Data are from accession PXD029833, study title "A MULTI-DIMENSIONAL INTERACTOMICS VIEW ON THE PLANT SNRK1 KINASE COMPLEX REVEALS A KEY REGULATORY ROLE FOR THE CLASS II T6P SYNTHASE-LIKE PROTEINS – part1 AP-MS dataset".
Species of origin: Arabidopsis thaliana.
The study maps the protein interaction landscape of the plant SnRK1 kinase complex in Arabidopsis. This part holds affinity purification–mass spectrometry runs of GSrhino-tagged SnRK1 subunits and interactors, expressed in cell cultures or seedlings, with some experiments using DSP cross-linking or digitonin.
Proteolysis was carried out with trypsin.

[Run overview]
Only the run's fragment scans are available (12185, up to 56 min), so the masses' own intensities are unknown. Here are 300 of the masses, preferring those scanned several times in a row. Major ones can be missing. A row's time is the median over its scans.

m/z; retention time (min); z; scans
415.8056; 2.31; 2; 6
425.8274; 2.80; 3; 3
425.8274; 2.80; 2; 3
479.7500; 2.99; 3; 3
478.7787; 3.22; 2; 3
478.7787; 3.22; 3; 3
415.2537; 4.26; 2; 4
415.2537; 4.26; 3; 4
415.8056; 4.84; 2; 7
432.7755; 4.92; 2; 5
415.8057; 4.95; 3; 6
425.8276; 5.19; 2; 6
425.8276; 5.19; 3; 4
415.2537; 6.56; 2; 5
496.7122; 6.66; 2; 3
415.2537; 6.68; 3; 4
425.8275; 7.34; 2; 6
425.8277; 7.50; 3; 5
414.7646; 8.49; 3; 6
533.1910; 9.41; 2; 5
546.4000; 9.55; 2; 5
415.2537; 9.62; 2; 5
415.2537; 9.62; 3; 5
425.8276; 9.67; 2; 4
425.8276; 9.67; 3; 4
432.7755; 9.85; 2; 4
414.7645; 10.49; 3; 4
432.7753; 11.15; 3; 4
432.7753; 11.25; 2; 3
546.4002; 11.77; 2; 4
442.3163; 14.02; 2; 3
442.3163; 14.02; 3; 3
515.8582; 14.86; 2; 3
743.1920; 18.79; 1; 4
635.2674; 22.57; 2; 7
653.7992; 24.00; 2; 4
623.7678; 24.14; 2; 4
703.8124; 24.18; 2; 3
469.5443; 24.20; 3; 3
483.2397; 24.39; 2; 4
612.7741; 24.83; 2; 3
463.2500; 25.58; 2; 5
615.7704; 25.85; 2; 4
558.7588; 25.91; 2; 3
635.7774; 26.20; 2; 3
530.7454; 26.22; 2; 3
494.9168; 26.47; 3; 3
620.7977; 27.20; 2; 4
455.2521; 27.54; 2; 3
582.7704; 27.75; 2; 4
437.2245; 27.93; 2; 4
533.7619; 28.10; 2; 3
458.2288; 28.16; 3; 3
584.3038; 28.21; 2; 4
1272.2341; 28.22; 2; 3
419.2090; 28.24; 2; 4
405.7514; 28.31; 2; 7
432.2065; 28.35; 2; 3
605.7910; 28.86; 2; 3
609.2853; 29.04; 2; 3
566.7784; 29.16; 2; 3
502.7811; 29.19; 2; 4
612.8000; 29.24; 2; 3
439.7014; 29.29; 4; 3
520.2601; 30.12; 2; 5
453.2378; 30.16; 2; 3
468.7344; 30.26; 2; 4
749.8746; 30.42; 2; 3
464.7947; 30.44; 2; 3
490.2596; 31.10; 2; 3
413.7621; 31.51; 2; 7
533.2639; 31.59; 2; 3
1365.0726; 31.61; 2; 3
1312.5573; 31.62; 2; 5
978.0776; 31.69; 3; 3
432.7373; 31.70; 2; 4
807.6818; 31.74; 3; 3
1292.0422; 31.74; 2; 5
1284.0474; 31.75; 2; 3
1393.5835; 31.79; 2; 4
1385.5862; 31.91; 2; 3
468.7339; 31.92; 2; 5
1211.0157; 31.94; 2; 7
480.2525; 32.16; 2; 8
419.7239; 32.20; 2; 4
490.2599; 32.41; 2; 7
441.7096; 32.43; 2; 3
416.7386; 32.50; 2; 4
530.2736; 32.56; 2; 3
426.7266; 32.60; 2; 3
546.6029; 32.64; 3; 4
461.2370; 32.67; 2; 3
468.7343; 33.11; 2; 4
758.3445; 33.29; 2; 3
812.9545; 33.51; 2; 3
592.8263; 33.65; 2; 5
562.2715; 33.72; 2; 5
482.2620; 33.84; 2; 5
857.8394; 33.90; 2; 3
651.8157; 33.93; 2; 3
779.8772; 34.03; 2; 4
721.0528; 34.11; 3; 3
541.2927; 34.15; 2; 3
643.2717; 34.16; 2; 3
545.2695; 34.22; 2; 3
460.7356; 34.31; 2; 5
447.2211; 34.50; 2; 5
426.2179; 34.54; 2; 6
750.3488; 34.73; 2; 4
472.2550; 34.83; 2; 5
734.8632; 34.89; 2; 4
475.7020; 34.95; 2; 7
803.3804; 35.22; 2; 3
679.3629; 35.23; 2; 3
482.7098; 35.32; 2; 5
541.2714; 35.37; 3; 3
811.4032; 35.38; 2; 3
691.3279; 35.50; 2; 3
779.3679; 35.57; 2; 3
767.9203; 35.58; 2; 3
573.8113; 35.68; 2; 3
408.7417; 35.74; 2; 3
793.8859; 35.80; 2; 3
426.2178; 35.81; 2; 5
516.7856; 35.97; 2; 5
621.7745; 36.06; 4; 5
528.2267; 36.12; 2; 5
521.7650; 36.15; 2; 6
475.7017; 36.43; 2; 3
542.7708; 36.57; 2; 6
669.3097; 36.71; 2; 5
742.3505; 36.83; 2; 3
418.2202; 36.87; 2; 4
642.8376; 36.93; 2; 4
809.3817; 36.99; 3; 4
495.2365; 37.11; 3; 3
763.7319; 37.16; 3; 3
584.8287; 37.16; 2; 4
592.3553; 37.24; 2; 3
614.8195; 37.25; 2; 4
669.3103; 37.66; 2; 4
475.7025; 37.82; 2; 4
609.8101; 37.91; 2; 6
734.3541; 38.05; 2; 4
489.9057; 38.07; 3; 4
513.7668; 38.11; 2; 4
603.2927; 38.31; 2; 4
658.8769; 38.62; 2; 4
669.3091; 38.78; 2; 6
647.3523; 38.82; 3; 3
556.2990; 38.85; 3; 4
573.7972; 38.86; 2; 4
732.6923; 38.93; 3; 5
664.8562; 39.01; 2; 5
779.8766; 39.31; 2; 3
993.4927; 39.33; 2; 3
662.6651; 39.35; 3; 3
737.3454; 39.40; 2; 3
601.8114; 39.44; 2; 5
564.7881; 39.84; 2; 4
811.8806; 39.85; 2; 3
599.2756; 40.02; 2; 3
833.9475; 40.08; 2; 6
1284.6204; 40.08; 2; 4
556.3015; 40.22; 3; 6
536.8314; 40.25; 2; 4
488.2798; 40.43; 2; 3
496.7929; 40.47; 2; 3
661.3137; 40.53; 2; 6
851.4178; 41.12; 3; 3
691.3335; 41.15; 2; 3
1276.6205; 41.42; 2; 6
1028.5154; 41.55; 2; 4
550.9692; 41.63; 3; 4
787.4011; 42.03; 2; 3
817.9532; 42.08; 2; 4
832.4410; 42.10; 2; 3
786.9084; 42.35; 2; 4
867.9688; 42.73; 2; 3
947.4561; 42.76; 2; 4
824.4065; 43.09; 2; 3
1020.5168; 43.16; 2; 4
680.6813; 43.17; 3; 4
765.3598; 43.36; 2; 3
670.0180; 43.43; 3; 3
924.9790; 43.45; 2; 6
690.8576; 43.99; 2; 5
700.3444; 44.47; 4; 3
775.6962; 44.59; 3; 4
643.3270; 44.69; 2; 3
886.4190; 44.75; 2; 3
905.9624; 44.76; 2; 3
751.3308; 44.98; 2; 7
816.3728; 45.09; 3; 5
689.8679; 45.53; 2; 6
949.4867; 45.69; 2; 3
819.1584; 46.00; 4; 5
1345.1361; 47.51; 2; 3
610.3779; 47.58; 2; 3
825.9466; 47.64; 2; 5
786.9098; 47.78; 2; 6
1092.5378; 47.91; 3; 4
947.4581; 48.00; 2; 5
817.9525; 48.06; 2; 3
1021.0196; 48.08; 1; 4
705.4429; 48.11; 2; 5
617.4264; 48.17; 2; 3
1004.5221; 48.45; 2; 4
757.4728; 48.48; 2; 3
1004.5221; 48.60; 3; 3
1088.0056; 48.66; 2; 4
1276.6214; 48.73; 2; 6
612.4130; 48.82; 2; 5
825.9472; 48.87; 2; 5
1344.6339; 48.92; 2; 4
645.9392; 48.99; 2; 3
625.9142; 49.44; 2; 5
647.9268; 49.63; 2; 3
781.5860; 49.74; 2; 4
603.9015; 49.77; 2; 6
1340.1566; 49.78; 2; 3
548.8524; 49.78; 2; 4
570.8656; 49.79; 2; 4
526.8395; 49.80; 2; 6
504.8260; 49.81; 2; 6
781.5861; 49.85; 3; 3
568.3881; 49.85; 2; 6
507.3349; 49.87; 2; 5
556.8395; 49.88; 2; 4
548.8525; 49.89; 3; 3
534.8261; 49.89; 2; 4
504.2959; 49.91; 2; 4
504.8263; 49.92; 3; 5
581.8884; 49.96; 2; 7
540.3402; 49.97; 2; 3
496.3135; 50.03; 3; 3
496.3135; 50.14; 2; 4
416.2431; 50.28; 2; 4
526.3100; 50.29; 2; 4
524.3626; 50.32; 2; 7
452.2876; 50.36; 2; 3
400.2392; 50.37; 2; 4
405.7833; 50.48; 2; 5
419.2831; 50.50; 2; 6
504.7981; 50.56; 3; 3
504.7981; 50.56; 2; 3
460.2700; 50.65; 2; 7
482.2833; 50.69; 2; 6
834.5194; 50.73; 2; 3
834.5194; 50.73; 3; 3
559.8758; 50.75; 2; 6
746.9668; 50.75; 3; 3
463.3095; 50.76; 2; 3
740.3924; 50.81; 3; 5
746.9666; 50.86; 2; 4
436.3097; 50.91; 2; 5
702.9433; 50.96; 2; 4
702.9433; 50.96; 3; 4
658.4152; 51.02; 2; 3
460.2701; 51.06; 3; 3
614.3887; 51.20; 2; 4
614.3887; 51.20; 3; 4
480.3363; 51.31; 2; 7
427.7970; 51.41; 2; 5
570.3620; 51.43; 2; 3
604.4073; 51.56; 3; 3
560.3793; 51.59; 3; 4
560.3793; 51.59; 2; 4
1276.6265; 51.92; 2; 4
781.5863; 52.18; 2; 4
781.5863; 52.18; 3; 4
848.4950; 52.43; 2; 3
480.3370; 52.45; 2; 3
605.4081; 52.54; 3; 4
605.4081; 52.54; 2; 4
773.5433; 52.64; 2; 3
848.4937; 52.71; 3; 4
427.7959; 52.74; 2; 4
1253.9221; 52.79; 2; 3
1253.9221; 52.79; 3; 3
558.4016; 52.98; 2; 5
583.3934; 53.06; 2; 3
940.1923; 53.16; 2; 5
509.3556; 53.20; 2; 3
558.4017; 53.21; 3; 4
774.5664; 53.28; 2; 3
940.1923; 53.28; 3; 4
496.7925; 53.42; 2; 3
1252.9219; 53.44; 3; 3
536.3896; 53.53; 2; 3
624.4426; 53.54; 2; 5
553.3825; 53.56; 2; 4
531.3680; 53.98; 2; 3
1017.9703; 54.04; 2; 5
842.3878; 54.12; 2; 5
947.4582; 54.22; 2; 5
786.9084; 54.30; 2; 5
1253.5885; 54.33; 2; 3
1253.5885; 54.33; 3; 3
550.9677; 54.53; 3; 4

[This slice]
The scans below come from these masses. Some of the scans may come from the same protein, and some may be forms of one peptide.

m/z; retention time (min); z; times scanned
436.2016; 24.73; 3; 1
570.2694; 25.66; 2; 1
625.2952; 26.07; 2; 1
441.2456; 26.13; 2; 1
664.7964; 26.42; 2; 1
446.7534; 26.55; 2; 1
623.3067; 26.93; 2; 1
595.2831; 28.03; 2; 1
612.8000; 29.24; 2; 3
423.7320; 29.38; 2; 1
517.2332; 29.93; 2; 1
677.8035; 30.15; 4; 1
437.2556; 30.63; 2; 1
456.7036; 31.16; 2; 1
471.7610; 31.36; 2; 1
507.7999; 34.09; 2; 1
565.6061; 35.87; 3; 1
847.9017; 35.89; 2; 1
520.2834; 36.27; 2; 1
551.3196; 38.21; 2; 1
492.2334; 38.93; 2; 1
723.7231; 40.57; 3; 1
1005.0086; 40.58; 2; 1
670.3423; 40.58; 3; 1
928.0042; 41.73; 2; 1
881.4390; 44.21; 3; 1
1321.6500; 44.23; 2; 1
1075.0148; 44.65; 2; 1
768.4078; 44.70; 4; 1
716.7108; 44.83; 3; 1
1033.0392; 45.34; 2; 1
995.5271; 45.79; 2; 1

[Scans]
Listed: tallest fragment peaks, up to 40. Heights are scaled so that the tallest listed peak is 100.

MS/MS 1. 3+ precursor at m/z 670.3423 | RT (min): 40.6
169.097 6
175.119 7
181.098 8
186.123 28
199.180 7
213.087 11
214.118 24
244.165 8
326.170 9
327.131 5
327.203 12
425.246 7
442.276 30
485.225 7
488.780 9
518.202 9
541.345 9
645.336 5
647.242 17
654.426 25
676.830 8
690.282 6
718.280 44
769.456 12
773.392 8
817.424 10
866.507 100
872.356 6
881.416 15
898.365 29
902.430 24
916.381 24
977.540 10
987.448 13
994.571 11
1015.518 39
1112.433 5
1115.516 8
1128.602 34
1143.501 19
Sequence: RMDDEAPTVQPDLVPVAR
Chance of being right: 99%
From: 5'-3' exoribonuclease 3 (XRN3, Q9FQ03)
Annotated peaks: 866.507 y8, 718.280 b6, 442.276 y4, 898.365 b8-H2O, 654.426 y6, 916.381 b8, 1143.501 b10, 647.242 b5, 769.456 y7, 994.571 y9, 213.087 int PD, 977.540 y9-NH3, 518.202 b4, 488.780 y9-H2O(2+), 326.170 int PDL, 541.345 y5, 1115.516 a10, 425.246 y4-NH3, 175.119 y1, 169.097 int AP, 690.282 a6

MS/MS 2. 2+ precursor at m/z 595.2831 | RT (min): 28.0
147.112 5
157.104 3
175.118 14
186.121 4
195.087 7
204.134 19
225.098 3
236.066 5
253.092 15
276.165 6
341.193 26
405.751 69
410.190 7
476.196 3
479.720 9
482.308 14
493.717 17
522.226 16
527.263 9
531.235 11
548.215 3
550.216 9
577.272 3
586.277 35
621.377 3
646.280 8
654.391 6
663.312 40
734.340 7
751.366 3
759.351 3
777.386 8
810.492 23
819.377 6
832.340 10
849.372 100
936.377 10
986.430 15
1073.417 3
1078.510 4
Sequence: RDLYDADHGK
Chance of being right: 99%
From: ATP sulfurylase 4, chloroplastic (APS4, Q9S7D8) (or a close relative)
Annotated peaks: 849.372 b7, 663.312 b5, 586.277 precursor-H2O(2+), 341.193 y3, 204.134 y2, 493.717 b8(2+), 522.226 b9(2+), 253.092 int DH, 986.430 b8, 832.340 b7-NH3, 527.263 y5, 646.280 b5-NH3, 734.340 b6, 195.087 int HG, 147.112 y1, 186.121 y2-H2O, 225.098 int DH-CO

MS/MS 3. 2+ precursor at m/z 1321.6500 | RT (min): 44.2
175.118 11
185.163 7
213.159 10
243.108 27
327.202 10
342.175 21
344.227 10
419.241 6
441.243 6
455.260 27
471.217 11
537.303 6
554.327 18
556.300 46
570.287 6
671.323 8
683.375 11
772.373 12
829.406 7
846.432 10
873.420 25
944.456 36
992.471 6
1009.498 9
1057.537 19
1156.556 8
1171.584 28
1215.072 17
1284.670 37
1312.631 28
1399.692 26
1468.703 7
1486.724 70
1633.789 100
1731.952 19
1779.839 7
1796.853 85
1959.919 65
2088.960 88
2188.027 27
Sequence: IVNQVEYYFSDLNLATTDHLMR
Chance of being right: 99%
From: La-related protein 6B (LARP6B, O80567)
Annotated peaks: 1633.789 y14, 2088.960 y17, 1796.853 y15, 1486.724 y13, 1959.919 y16, 556.300 y4, 1284.670 y11, 944.456 y8, 1171.584 y10, 1312.631 precursor-H2O(2+), 455.260 b4, 243.108 int NQ, 2188.027 y18, 1399.692 y12, 873.420 y7, 342.175 int VNQ, 1057.537 y9, 554.327 b5, 772.373 y6, 471.217 int NQVE, 683.375 b6, 175.118 y1, 846.432 b7, 213.159 b2, 327.202 b3, 1009.498 b8, 1156.556 b9, 671.323 y5, 185.163 a2, 1468.703 y13-H2O, 1779.839 y15-NH3, 829.406 b7-NH3, 992.471 b8-NH3, 441.243 int VNQV, 419.241 y3, 537.303 b5-NH3

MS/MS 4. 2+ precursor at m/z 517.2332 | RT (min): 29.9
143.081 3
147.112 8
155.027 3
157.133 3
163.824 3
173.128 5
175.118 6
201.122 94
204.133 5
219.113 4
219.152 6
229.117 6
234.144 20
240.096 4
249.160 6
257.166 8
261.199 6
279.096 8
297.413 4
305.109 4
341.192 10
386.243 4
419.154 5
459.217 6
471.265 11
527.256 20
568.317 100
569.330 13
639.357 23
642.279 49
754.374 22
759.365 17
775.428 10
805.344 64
Relative to scan 2, the neutral mass is about 156.10 Da lighter. The peaks in common include scan 2's y1, y2, y3 and y5.
Sequence: DLYDADHGK
Chance of being right: 99%
From: ATP sulfurylase 4, chloroplastic (APS4, Q9S7D8) (or a close relative)
Annotated peaks: 201.122 a2, 805.344 y7, 642.279 y6, 527.256 y5, 341.192 y3, 147.112 y1, 279.096 int YD, 229.117 b2, 204.133 y2

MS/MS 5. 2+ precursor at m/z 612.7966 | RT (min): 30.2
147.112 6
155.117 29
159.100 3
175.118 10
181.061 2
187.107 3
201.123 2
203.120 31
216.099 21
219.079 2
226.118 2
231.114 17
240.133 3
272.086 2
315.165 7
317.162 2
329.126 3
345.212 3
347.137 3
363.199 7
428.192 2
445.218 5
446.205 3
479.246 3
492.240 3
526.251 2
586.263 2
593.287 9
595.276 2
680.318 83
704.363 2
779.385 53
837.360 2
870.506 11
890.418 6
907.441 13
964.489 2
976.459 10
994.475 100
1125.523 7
Sequence: VMSQVSTETSR
Chance of being right: 99%
From: Serine carboxypeptidase-like 45 (SCPL45, Q93Y09)
Annotated peaks: 994.475 y9, 680.318 y6, 779.385 y7, 203.120 a2, 216.099 int SQ, 231.114 b2, 907.441 y8, 976.459 y9-H2O, 175.118 y1, 593.287 y5, 1125.523 y10, 315.165 int SQV, 363.199 y3, 890.418 y8-NH3, 445.218 y8-H2O(2+), 329.126 int MSQ-H2O, 347.137 int MSQ, 492.240 y4, 446.205 b4, 187.107 int VS, 428.192 b4-H2O, 219.079 int MS

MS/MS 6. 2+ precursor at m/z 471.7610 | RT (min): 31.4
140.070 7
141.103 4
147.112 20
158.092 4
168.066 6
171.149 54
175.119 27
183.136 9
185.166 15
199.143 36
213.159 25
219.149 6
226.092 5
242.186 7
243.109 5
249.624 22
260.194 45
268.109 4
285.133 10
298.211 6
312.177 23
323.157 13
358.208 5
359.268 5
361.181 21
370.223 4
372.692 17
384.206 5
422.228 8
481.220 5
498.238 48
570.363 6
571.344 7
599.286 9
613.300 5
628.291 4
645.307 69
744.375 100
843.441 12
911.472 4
Sequence: VVVFHGER
Chance of being right: 99%
From: Protein transport protein SEC23 G (SEC23G, Q84WI4)
Annotated peaks: 744.375 y6, 645.307 y5, 171.149 a2, 498.238 y4, 199.143 b2, 175.119 y1, 249.624 y4(2+), 361.181 y3, 372.692 y6(2+), 323.157 y5(2+), 843.441 y7, 285.133 int FH, 422.228 y7(2+), 298.211 b3, 158.092 y1-NH3

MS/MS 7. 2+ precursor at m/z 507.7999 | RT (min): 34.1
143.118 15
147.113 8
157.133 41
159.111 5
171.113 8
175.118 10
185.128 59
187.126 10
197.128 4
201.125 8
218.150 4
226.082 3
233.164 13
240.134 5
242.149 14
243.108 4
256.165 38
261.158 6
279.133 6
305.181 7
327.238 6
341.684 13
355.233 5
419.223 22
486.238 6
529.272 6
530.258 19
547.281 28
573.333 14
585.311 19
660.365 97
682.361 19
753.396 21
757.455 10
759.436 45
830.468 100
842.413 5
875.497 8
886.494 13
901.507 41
Sequence: LAAVLQNSAK
Chance of being right: 99%
From: La-related protein 6B (LARP6B, O80567)
Annotated peaks: 830.468 y8, 660.365 y6, 185.128 b2, 759.436 y7, 901.507 y9, 157.133 a2, 256.165 b3, 547.281 y5, 419.223 y4, 530.258 y5-NH3, 143.118 int AV-CO, 242.149 int LQ, 147.113 y1, 171.113 int AV, 201.125 y2-NH3, 305.181 y3, 327.238 a4, 529.272 y5-H2O, 355.233 b4, 218.150 y2, 243.108 int QN

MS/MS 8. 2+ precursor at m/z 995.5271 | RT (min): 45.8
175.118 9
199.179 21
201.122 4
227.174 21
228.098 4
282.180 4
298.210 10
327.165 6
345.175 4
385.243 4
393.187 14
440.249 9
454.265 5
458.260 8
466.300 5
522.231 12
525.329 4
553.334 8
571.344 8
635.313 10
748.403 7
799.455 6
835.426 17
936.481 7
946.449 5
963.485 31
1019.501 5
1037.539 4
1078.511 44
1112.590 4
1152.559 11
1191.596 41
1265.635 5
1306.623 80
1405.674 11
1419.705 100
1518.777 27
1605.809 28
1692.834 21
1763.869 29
Sequence: LIASSVLDLDQSLLESMR
Chance of being right: 99%
From: 26S proteasome non-ATPase regulatory subunit 6 homolog (RPN7, Q93Y35)
Annotated peaks: 1419.705 y12, 1306.623 y11, 1078.511 y9, 1191.596 y10, 963.485 y8, 1763.869 y16, 1605.809 y14, 1518.777 y13, 1692.834 y15, 199.179 a2, 227.174 b2, 835.426 y7, 393.187 y3, 522.231 y4, 298.210 b3, 635.313 y5, 175.118 y1, 553.334 b6-H2O, 571.344 b6, 748.403 y6, 799.455 b8, 454.265 b5-H2O, 385.243 b4, 345.175 int ASSV, 201.122 int SL

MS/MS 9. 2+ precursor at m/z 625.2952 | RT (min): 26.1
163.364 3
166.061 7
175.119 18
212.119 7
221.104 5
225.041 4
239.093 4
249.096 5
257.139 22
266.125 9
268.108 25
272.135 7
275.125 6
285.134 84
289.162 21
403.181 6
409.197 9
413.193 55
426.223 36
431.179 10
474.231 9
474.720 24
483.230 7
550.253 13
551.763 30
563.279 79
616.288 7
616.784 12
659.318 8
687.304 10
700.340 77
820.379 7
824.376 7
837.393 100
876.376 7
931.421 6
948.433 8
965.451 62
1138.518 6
Sequence: FHQHHHHNR
Chance of being right: 99%
From: La-related protein 6B (LARP6B, O80567)
Annotated peaks: 837.393 y6, 285.134 b2, 563.279 y4, 700.340 y5, 965.451 y7, 413.193 b3, 426.223 y3, 551.763 y8(2+), 474.720 y7-NH3(2+), 257.139 a2, 289.162 y2, 175.119 y1, 550.253 b4, 616.784 precursor-NH3(2+), 687.304 b5, 409.197 y3-NH3, 266.125 int HQ, 948.433 y7-NH3, 659.318 a5, 820.379 y6-NH3, 824.376 b6, 272.135 y2-NH3, 616.288 precursor-H2O(2+), 483.230 y7(2+), 403.181 int HQH, 275.125 int HH

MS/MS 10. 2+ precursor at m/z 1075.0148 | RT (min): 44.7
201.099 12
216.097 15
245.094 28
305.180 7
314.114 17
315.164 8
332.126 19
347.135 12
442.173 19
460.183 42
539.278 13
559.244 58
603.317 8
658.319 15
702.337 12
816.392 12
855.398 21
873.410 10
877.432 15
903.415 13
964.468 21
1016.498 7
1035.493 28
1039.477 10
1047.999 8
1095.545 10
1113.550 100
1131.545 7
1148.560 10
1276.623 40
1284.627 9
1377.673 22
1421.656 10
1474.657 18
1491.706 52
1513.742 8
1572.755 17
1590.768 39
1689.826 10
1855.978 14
Sequence: [Acetyl]-AMSQVVNTYPLSNYSFGTK
Chance of being right: 99%
From: Pre-mRNA cleavage factor Im 25 kDa subunit 2 (CFIS2, Q8GXS3)
Annotated peaks: 1113.550 y10, 1491.706 y13, 460.183 b4, 1276.623 y11, 1590.768 y14, 245.094 b2, 855.398 b8-H2O, 332.126 b3, 442.173 b4-H2O, 1572.755 y14-H2O, 314.114 b3-H2O, 216.097 int SQ, 658.319 b6, 539.278 y5, 903.415 y8, 702.337 y6, 347.135 int MSQ, 1095.545 y10-H2O, 873.410 b8, 1689.826 y15, 315.164 int SQV, 1016.498 y9, 305.180 y3

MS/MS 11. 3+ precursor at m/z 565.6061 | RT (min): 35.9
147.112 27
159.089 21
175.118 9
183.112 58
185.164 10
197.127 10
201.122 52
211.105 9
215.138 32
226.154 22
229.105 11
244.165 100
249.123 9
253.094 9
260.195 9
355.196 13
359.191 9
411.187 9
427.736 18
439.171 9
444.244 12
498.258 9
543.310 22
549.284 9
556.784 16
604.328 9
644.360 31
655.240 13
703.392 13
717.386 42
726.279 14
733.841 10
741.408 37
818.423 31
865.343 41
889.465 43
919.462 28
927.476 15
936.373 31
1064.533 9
Sequence: EVSEWHDAPTVAEPK
Chance of being right: 99%
From: Uncharacterized protein (Q9FMN9)
Annotated peaks: 244.165 y2, 201.122 a2, 865.343 b7-H2O, 741.408 y7, 936.373 b8-H2O, 644.360 y6, 147.112 y1, 543.310 y5, 226.154 y2-H2O, 159.089 immonium W, 927.476 y9, 355.196 y3-H2O, 444.244 y4, 733.841 y13(2+), 253.094 int HD, 439.171 int WHD, 1064.533 y10, 211.105 b2-H2O

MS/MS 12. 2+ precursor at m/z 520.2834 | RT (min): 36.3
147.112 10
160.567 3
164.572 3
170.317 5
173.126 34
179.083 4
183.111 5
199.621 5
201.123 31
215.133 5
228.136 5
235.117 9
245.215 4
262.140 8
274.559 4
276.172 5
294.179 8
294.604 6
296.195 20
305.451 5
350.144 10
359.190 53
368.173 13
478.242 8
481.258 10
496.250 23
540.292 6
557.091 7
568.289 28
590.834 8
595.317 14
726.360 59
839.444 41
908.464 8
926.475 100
Sequence: ISLMVHPDK
Chance of being right: 99%
From: Chaperone DnaJ-domain superfamily protein (At5g22080, Q9C580)
Annotated peaks: 926.475 y8, 726.360 y6, 359.190 y3, 839.444 y7, 173.126 a2, 201.123 b2, 496.250 y4, 296.195 b3-H2O, 595.317 y5, 368.173 int MVH, 481.258 int LMVH, 350.144 int HPD, 147.112 y1, 235.117 int HP, 262.140 y2, 478.242 y4-H2O, 908.464 y8-H2O, 183.111 b2-H2O

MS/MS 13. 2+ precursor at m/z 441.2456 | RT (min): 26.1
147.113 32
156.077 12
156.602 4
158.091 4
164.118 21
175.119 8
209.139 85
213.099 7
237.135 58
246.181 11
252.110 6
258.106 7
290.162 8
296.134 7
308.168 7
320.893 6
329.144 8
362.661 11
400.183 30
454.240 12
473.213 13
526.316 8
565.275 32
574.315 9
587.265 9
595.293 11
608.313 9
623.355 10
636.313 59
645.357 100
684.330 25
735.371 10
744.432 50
Sequence: HVAEQAVK
Chance of being right: 99%
From: Cysteine proteinase inhibitor 6 (CYS6, Q8H0X6)
Annotated peaks: 645.357 y6, 209.139 a2, 636.313 b6, 237.135 b2, 744.432 y7, 565.275 b5, 147.113 y1, 400.183 int AEQA, 246.181 y2, 735.371 b7, 574.315 y5, 608.313 a6, 290.162 b3-H2O, 329.144 int AEQ, 308.168 b3

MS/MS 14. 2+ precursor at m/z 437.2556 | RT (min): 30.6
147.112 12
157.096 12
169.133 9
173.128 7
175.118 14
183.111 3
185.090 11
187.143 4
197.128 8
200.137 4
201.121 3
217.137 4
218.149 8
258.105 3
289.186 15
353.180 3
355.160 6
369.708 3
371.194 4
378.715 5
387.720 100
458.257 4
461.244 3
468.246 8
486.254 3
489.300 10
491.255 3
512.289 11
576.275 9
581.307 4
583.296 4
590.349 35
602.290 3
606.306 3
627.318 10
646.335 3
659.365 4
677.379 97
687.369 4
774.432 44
Sequence: VPSTSIAAK
Chance of being right: 99%
From: hypothetical protein (At5g12120, A0A178U7T2)
Annotated peaks: 387.720 y8(2+), 677.379 y7, 774.432 y8, 590.349 y6, 289.186 y3, 147.112 y1, 157.096 int PS-CO, 185.090 int PS, 489.300 y5, 169.133 a2, 218.149 y2, 197.128 b2, 378.715 y8-H2O(2+), 200.137 y2-H2O, 659.365 y7-H2O, 486.254 int PSTSI, 201.121 y2-NH3

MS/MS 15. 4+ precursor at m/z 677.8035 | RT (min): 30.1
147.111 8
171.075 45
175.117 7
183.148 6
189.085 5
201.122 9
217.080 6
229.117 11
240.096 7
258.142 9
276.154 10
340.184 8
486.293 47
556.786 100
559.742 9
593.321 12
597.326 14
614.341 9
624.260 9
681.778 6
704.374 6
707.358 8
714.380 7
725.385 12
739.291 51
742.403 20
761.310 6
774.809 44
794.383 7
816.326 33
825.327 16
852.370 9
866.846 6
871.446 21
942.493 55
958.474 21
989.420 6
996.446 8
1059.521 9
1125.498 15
Sequence: KGHDADVEHEEDDATTSEQQPIEK
Chance of being right: 99%
From: La-related protein 6B (LARP6B, O80567)
Annotated peaks: 739.291 b13(2+), 486.293 y4, 171.075 int TS-H2O, 774.809 b14(2+), 816.326 b15-H2O(2+), 871.446 y7, 958.474 y8, 742.403 y6, 825.327 b15(2+), 597.326 y5-NH3, 725.385 y6-NH3, 229.117 int VE, 276.154 y2, 559.742 b10(2+), 624.260 b11(2+), 1059.521 y9, 614.341 y5, 201.122 int VE-CO, 258.142 y2-H2O, 852.370 b8, 147.111 y1, 340.184 int PIE, 989.420 b9, 217.080 int SE, 866.846 b16-H2O(2+), 681.778 b12(2+), 189.085 int TS

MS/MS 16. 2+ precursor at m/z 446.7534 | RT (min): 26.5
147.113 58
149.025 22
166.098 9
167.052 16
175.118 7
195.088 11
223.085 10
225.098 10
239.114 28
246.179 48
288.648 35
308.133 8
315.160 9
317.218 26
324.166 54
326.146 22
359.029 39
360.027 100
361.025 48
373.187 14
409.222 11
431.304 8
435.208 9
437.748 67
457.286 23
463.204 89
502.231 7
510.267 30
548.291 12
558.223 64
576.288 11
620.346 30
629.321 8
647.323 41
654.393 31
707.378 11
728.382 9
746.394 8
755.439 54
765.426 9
Sequence: HTSHIAVK
Chance of being right: 99%
From: Elongation factor 1-alpha 1 (A1, P0DH99)
Annotated peaks: 463.204 b4, 437.748 precursor-H2O(2+), 147.113 y1, 755.439 y7, 324.166 b6(2+), 246.179 y2, 647.323 b6, 288.648 b5(2+), 654.393 y6, 239.114 b2, 317.218 y3, 326.146 b3, 548.291 a5, 409.222 int SHIA, 576.288 b5, 225.098 int SH, 728.382 b7-H2O, 315.160 b6-H2O(2+), 435.208 a4, 308.133 b3-H2O, 746.394 b7

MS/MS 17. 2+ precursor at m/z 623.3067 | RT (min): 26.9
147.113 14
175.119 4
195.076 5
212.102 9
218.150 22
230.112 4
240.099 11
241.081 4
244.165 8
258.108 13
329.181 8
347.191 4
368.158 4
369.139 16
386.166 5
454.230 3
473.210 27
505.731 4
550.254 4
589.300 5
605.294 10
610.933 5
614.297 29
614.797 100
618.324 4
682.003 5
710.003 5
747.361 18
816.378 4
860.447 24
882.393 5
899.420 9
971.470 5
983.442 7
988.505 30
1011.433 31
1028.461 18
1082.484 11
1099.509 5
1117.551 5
Sequence: QEQIERDEAK
Chance of being right: 99%
From: FCS-Like Zinc finger 1 (FLZ1, Q9FGQ9)
Annotated peaks: 614.797 precursor-NH3(2+), 1011.433 b8-NH3, 988.505 y8, 614.297 precursor-H2O(2+), 860.447 y7, 218.150 y2, 747.361 y6, 1028.461 b8, 369.139 b3-NH3, 147.113 y1, 258.108 b2, 1082.484 b9-NH3, 240.099 b2-H2O, 899.420 b7, 329.181 y3-H2O, 882.393 b7-NH3, 386.166 b3, 1099.509 b9, 1117.551 y9, 971.470 y8-NH3, 241.081 b2-NH3, 505.731 b8-H2O(2+), 368.158 b3-H2O, 550.254 b9(2+), 230.112 a2, 618.324 y5, 347.191 y3

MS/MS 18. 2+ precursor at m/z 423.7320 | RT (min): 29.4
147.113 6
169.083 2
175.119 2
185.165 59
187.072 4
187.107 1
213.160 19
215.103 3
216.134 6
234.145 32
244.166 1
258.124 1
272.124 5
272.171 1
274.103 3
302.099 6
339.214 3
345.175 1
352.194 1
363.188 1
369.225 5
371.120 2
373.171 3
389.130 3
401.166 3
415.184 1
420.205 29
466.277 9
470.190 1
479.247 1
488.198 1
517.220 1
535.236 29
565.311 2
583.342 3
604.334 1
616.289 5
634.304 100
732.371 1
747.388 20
Sequence: VIVDGESK
Chance of being right: 99%
From: SNF1-related protein kinase regulatory subunit beta-1 (KINB1, Q84VQ1)
Annotated peaks: 634.304 y6, 185.165 a2, 234.145 y2, 535.236 y5, 420.205 y4, 747.388 y7, 213.160 b2, 216.134 y2-H2O, 147.113 y1, 302.099 int DGE, 272.124 int VDG, 616.289 y6-H2O, 187.072 int GE, 389.130 int DGES, 215.103 int VD, 274.103 int GES, 401.166 int VDGE, 517.220 y5-H2O, 345.175 y3-H2O, 187.107 int VD-CO, 363.188 y3

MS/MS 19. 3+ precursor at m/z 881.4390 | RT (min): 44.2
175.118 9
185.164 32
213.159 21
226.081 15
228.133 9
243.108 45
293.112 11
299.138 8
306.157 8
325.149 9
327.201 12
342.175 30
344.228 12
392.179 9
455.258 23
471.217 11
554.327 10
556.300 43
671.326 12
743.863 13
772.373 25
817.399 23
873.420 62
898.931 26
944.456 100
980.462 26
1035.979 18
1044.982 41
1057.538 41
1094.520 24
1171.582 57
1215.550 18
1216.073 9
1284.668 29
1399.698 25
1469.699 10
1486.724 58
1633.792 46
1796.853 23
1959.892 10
Same neutral mass as scan 3, in a different charge state and at about the same time. The peaks in common include scan 3's y8, y9, y10, y11, y12, y13, y14 and y15.
Sequence: IVNQVEYYFSDLNLATTDHLMR
Chance of being right: 99%
From: La-related protein 6B (LARP6B, O80567)
Annotated peaks: 944.456 y8, 873.420 y7, 1486.724 y13, 1171.582 y10, 1633.792 y14, 243.108 int NQ, 556.300 y4, 1044.982 y17(2+), 1057.538 y9, 185.164 a2, 342.175 int VNQ, 1284.668 y11, 898.931 y15(2+), 980.462 y16(2+), 772.373 y6, 1399.698 y12, 1094.520 y18(2+), 455.258 b4, 1796.853 y15, 817.399 y14(2+), 213.159 b2, 1035.979 y17-H2O(2+), 743.863 y13(2+), 327.201 b3, 671.326 y5, 293.112 int EY, 471.217 int NQVE, 1469.699 y13-NH3, 554.327 b5, 228.133 int QV, 392.179 int VEY, 175.118 y1, 306.157 y2

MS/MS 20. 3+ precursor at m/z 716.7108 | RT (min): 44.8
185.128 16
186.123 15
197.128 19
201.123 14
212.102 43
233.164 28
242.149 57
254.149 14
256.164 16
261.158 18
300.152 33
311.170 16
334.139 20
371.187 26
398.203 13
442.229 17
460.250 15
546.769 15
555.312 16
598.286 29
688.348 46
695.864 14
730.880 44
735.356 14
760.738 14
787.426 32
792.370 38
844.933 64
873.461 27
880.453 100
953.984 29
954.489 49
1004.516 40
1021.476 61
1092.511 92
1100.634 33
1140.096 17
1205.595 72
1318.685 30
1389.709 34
Sequence: GALFADLAALLATQGHHDQAK
Chance of being right: 99%
From: AT5g35440/MOK9_2 (NOT10, Q93ZI7)
Annotated peaks: 880.453 y17(2+), 1092.511 y10, 1205.595 y11, 844.933 y16(2+), 1021.476 y9, 242.149 b3, 954.489 y18(2+) isotope, 730.880 y14(2+), 792.370 y7, 1389.709 y13, 300.152 int ADL, 787.426 y15(2+), 1318.685 y12, 598.286 y5, 953.984 y18(2+), 233.164 int LF-CO, 334.139 int FAD, 261.158 int LF, 256.164 int LAA, 185.128 int AL, 546.769 y10(2+), 460.250 b5, 735.356 y6, 201.123 y2-NH3

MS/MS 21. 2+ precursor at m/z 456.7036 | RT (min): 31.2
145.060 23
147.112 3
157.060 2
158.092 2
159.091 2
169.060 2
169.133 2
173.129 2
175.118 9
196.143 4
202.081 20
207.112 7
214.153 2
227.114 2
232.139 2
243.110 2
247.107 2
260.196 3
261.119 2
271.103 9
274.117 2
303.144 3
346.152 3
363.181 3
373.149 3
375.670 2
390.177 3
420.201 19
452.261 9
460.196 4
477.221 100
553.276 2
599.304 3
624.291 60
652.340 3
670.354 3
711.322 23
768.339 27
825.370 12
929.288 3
Sequence: SGGSFGGGMR
Chance of being right: 99%
From: DEAD-box ATP-dependent RNA helicase 53, mitochondrial (RH53, Q9LUW5)
Annotated peaks: 477.221 y5, 624.291 y6, 768.339 y8, 145.060 b2, 711.322 y7, 202.081 b3, 420.201 y4, 825.370 y9, 175.118 y1, 271.103 b4-H2O, 460.196 y5-NH3, 346.152 y3-NH3, 363.181 y3, 158.092 y1-NH3, 375.670 y8-H2O(2+)

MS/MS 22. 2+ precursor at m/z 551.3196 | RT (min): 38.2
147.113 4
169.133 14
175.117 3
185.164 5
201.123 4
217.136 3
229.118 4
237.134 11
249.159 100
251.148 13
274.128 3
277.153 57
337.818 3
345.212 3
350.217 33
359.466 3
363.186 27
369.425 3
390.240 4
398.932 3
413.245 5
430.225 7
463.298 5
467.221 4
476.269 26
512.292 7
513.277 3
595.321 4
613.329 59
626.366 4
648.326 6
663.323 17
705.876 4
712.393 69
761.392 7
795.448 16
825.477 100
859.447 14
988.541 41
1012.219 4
Sequence: LYIVHLSEK
Chance of being right: 99%
From: Pre-mRNA cleavage factor Im 25 kDa subunit 2 (CFIS2, Q8GXS3)
Annotated peaks: 825.477 y7, 249.159 a2, 712.393 y6, 613.329 y5, 277.153 b2, 988.541 y8, 350.217 int IVH, 363.186 y3, 476.269 y4, 251.148 int HL, 237.134 int VH, 413.245 y7(2+), 463.298 int IVHL, 147.113 y1, 626.366 b5, 201.123 int LS, 390.240 b3, 467.221 int HLSE, 595.321 y5-H2O, 513.277 int YIVH

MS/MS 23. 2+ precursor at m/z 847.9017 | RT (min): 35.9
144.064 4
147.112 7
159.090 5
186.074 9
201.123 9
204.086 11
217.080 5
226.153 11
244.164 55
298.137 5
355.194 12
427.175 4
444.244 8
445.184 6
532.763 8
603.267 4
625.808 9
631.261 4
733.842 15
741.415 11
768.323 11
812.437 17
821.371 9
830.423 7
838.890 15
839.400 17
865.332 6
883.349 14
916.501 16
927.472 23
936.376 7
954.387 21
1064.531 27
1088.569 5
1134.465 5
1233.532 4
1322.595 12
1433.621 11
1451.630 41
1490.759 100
Same neutral mass as scan 11, at another charge and at about the same time. Recurring here: scan 11's y1, y2, y4, y7, y9, y10 and y13(2+).
Sequence: EVSEWHDAPTVAEPK
Chance of being right: 99%
From: Uncharacterized protein (Q9FMN9)
Annotated peaks: 244.164 y2, 1451.630 b13, 1064.531 y10, 927.472 y9, 954.387 b8, 812.437 y8, 733.842 y13(2+), 838.890 precursor-H2O(2+), 883.349 b7, 1322.595 b12, 355.194 y3-H2O, 741.415 y7, 1433.621 b13-H2O, 226.153 y2-H2O, 768.323 b6, 625.808 y11(2+), 201.123 a2, 444.244 y4, 532.763 y10(2+), 936.376 b8-H2O, 147.112 y1, 445.184 b4, 865.332 b7-H2O, 1134.465 b10-H2O, 217.080 int SE, 298.137 b3-H2O, 159.090 immonium W, 1233.532 b11-H2O, 631.261 b5, 427.175 b4-H2O

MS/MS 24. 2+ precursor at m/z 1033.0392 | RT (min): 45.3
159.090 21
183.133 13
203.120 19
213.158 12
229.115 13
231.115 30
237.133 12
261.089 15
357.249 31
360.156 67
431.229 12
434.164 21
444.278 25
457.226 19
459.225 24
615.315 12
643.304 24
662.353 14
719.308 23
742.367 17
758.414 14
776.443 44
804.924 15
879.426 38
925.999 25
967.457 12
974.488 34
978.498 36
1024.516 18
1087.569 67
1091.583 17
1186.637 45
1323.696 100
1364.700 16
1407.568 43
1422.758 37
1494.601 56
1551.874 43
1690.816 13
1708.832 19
Sequence: VDLEWVHVLSEGWASPLK
Chance of being right: 99%
From: ATP sulfurylase 4, chloroplastic (APS4, Q9S7D8)
Annotated peaks: 1323.696 y12, 1087.569 y10, 1186.637 y11, 879.426 b7, 1422.758 y13, 978.498 b8, 974.488 y9, 357.249 y3, 444.278 y4, 643.304 b5, 159.090 immonium W, 1708.832 b15, 457.226 b4, 1024.516 precursor-NH3(2+), 1091.583 b9, 742.367 b6, 804.924 y14(2+), 758.414 y7, 662.353 y12(2+), 229.115 int DL, 1690.816 b15-H2O, 237.133 int VH, 213.158 int VL

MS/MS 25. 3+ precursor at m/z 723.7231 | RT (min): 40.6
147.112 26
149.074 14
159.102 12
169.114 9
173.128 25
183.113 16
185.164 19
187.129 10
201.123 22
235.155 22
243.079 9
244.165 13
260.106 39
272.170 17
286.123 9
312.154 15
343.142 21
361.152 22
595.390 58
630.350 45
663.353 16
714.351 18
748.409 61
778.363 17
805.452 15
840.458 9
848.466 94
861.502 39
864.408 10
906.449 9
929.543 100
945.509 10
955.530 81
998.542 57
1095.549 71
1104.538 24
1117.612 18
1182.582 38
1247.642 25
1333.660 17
Sequence: MQTISIGINNVHHEPILPR
Chance of being right: 99%
From: Inorganic pyrophosphatase 1 (PS2, Q67YC0)
Annotated peaks: 848.466 y15(2+), 955.530 y17(2+), 748.409 y13(2+), 595.390 y5, 998.542 y8, 861.502 y7, 260.106 b2, 173.128 int IS-CO, 201.123 int IS, 361.152 b3, 343.142 b3-H2O, 714.351 b7-NH3, 272.170 y2, 183.113 int IS-H2O, 663.353 y11(2+), 243.079 b2-NH3

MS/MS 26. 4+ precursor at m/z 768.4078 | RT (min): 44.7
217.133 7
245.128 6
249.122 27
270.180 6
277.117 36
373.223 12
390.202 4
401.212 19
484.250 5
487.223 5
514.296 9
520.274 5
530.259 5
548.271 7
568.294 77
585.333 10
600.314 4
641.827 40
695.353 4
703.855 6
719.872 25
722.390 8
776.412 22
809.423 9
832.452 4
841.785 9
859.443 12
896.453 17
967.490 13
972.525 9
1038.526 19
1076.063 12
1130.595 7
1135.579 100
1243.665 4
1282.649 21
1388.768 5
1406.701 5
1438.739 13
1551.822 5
Sequence: FELGTPFKPFNQLLGVFPAASSHALPER
Chance of being right: 99%
From: 5'-3' exoribonuclease 3 (XRN3, Q9FQ03)
Annotated peaks: 1135.579 y11, 568.294 y11(2+), 641.827 y12(2+), 277.117 b2, 249.122 a2, 719.872 y14(2+), 776.412 y15(2+), 1282.649 y12, 401.212 y3, 1038.526 y10, 896.453 y8, 1438.739 y14, 967.490 y9, 1076.063 y20(2+), 373.223 int PFK, 585.333 y5, 809.423 y7, 841.785 y23(3+), 514.296 y4, 722.390 y6, 217.133 int PF-CO, 548.271 b5, 270.180 int LGV, 245.128 int PF, 703.855 b12(2+), 530.259 b5-H2O, 520.274 a5, 484.250 y9(2+), 1551.822 y15, 1406.701 b12, 390.202 b3, 600.314 int PFNQL

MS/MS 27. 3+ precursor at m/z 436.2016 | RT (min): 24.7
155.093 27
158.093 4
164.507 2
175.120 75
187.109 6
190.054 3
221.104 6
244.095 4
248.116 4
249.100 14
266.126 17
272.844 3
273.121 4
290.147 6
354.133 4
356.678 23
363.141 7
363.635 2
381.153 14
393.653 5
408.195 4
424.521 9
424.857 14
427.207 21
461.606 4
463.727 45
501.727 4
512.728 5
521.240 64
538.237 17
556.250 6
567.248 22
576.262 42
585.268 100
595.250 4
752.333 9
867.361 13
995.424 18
Sequence: HQDVDREHDR
Chance of being right: 99%
From: E3 ubiquitin ligase PQT3-like (At5g47430, B9DFV2)
Annotated peaks: 585.268 y9(2+), 175.120 y1, 521.240 y8(2+), 463.727 y7(2+), 576.262 y9-H2O(2+), 356.678 y5(2+), 427.207 y3, 266.126 b2, 538.237 y4-H2O, 249.100 b2-NH3, 381.153 b3, 363.141 b3-H2O, 556.250 y4, 290.147 y2, 512.728 y8-NH3(2+), 158.093 y1-NH3, 595.250 b5, 273.121 y2-NH3, 248.116 b2-H2O, 244.095 int QD

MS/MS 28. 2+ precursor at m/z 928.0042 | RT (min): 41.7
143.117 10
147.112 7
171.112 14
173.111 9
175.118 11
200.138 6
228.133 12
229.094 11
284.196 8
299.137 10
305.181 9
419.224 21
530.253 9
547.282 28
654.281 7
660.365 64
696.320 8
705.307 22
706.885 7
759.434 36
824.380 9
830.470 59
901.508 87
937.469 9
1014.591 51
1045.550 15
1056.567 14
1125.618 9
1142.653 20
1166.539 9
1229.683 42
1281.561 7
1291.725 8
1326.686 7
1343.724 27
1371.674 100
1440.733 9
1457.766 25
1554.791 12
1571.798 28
Relative to scan 7, the neutral mass is about 840.41 Da heavier. Recurring here: scan 7's y1, y3, y4, y5, y6, y7, y8 and y9.
Sequence: AVINNNSQLAAVLQNSAK
Chance of being right: 99%
From: La-related protein 6B (LARP6B, O80567)
Annotated peaks: 901.508 y9, 660.365 y6, 830.470 y8, 1014.591 y10, 1229.683 y12, 759.434 y7, 547.282 y5, 1571.798 y15, 1343.724 y13, 1457.766 y14, 419.224 y4, 1142.653 y11, 171.112 b2, 1554.791 y15-NH3, 228.133 int IN, 229.094 int NN, 143.117 a2, 530.253 y5-NH3, 1125.618 y11-NH3, 305.181 y3, 1440.733 y14-NH3, 824.380 b8-NH3, 937.469 b9-NH3, 284.196 b3, 147.112 y1, 1326.686 y13-NH3, 200.138 y2-H2O

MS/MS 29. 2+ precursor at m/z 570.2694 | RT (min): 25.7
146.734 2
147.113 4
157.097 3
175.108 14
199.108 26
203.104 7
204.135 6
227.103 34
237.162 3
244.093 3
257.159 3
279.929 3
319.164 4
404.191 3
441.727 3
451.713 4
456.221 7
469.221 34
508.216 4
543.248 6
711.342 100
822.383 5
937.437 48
Sequence: TTPEPASHDGK
Chance of being right: 99%
From: Dof zinc finger protein DOF5.3 (DOF5.3, Q84TE9)
Annotated peaks: 711.342 y7, 937.437 y9, 227.103 int PE, 469.221 y9(2+), 199.108 int TP, 175.108 a2, 456.221 y4, 203.104 b2, 204.135 y2, 543.248 y5, 822.383 y8-H2O, 147.113 y1, 508.216 int PASHD, 319.164 y3

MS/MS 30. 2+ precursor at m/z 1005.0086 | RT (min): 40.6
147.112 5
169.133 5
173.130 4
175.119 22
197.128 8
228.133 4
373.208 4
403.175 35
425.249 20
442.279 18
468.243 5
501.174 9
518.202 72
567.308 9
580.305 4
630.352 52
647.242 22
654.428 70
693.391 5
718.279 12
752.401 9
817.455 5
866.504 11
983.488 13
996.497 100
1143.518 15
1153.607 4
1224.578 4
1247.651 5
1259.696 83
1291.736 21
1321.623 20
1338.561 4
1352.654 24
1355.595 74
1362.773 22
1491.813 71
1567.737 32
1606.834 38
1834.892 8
Same neutral mass as scan 1, in a different charge state and at about the same time. Recurring here: that scan's b4, b5, b6, b10, y1, y4, y6 and y8.
Sequence: RMDDEAPTVQPDLVPVAR
Chance of being right: 90%
From: 5'-3' exoribonuclease 3 (XRN3, Q9FQ03)
Annotated peaks: 996.497 precursor-NH3(2+), 1355.595 b12, 518.202 b4, 1491.813 y14, 654.428 y6, 1606.834 y15, 403.175 b3, 1567.737 b14, 647.242 b5, 1362.773 y13, 175.119 y1, 1291.736 y12, 425.249 y4-NH3, 442.279 y4, 1143.518 b10, 718.279 b6, 866.504 y8, 501.174 b4-NH3, 197.128 int VP, 1834.892 b17, 169.133 int VP-CO, 228.133 int VQ, 1338.561 b12-NH3

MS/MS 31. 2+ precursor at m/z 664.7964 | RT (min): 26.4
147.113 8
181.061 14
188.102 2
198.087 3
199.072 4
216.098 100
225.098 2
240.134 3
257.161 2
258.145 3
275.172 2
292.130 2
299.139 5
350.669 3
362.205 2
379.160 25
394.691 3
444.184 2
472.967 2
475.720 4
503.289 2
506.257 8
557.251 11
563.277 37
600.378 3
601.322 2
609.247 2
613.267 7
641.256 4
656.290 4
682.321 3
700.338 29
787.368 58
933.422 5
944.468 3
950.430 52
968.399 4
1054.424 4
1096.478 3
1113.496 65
Sequence: SQYYSHGSGSQK
Chance of being right: 99%
From: Protein FLX-like 3 (FLXL3, Q9C717)
Annotated peaks: 216.098 b2, 1113.496 y10, 787.368 y8, 950.430 y9, 563.277 y6, 700.338 y7, 379.160 b3, 557.251 y10(2+), 147.113 y1, 506.257 y5, 1054.424 b10, 199.072 b2-NH3, 656.290 precursor-NH3(2+), 475.720 y9(2+), 258.145 y2-NH3, 350.669 y7(2+), 1096.478 y10-NH3, 682.321 y7-H2O, 198.087 b2-H2O, 225.098 int SH, 188.102 a2, 362.205 y3, 275.172 y2, 292.130 int QY, 257.161 y2-H2O

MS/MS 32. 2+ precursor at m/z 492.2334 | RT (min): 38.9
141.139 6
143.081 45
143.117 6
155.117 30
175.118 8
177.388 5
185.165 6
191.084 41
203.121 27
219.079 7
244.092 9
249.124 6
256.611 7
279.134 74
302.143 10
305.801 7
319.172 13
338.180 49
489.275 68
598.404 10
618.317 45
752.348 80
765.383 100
Sequence: SMFEGIGSR
Chance of being right: 99%
From: DEAD-box ATP-dependent RNA helicase 53, mitochondrial (RH53, Q9LUW5)
Annotated peaks: 765.383 y7, 489.275 y5, 618.317 y6, 191.084 a2, 319.172 y3, 302.143 y3-NH3, 175.118 y1, 219.079 b2

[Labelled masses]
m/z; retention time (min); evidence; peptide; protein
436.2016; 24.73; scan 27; HQDVDREHDR; At5g47430
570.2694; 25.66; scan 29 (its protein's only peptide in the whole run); TTPEPASHDGK; DOF5.3 (rests on one peptide)
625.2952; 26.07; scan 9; FHQHHHHNR; LARP6B
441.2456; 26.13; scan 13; HVAEQAVK; CYS6
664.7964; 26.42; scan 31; SQYYSHGSGSQK; FLXL3
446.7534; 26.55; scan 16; HTSHIAVK; A1
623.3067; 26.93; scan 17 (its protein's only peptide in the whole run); QEQIERDEAK; FLZ1 (rests on one peptide)
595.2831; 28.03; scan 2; RDLYDADHGK; APS4 (or a close relative)
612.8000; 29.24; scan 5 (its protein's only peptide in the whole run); VMSQVSTETSR; SCPL45 (rests on one peptide)
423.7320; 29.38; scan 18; VIVDGESK; KINB1
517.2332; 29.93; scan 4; DLYDADHGK; APS4 (or a close relative)
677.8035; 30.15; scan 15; KGHDADVEHEEDDATTSEQQPIEK; LARP6B
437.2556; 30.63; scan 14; VPSTSIAAK; hypothetical protein (A0A178U7T2)
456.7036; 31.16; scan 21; SGGSFGGGMR; RH53
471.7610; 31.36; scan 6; VVVFHGER; SEC23G
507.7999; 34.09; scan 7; LAAVLQNSAK; LARP6B
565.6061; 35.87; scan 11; EVSEWHDAPTVAEPK; Uncharacterized protein (Q9FMN9)
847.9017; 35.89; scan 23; EVSEWHDAPTVAEPK; Uncharacterized protein (Q9FMN9)
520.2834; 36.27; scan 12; ISLMVHPDK; Chaperone DnaJ-domain superfamily protein (Q9C580)
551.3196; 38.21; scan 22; LYIVHLSEK; CFIS2
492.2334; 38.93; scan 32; SMFEGIGSR; RH53
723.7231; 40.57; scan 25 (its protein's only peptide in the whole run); MQTISIGINNVHHEPILPR; PS2 (rests on one peptide)
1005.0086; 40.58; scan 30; RMDDEAPTVQPDLVPVAR; XRN3
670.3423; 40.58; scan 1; RMDDEAPTVQPDLVPVAR; XRN3
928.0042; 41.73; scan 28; AVINNNSQLAAVLQNSAK; LARP6B
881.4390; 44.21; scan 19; IVNQVEYYFSDLNLATTDHLMR; LARP6B
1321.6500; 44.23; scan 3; IVNQVEYYFSDLNLATTDHLMR; LARP6B
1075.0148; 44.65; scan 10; [Acetyl]-AMSQVVNTYPLSNYSFGTK; CFIS2
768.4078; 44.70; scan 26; FELGTPFKPFNQLLGVFPAASSHALPER; XRN3
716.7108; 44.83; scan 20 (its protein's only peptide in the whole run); GALFADLAALLATQGHHDQAK; NOT10 (rests on one peptide)
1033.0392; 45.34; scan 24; VDLEWVHVLSEGWASPLK; APS4
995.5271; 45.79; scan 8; LIASSVLDLDQSLLESMR; RPN7

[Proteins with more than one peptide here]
- Scans 1, 26 and 30: 2 peptides of 5'-3' exoribonuclease 3 (XRN3, Q9FQ03). These scans cover residues 430-447 and 609-636 of its 1020 residues.
- Scans 2, 4 and 24: 3 peptides of ATP sulfurylase 4, chloroplastic (APS4, Q9S7D8). These scans cover residues 90-107 and 366-375 of its 469 residues. 2 of the peptides could also come from a close relative.
- Scans 3, 7, 9, 15, 19 and 28: 5 peptides of La-related protein 6B (LARP6B, O80567). These scans cover residues 117-125, 197-218, 241-258 and 396-419 of its 545 residues.
- Scans 10 and 22: 2 peptides of Pre-mRNA cleavage factor Im 25 kDa subunit 2 (CFIS2, Q8GXS3). These scans cover residues 2-20 and 145-153 of its 200 residues.
- Scans 21 and 32: 2 peptides of DEAD-box ATP-dependent RNA helicase 53, mitochondrial (RH53, Q9LUW5). These scans cover residues 485-503 of its 616 residues.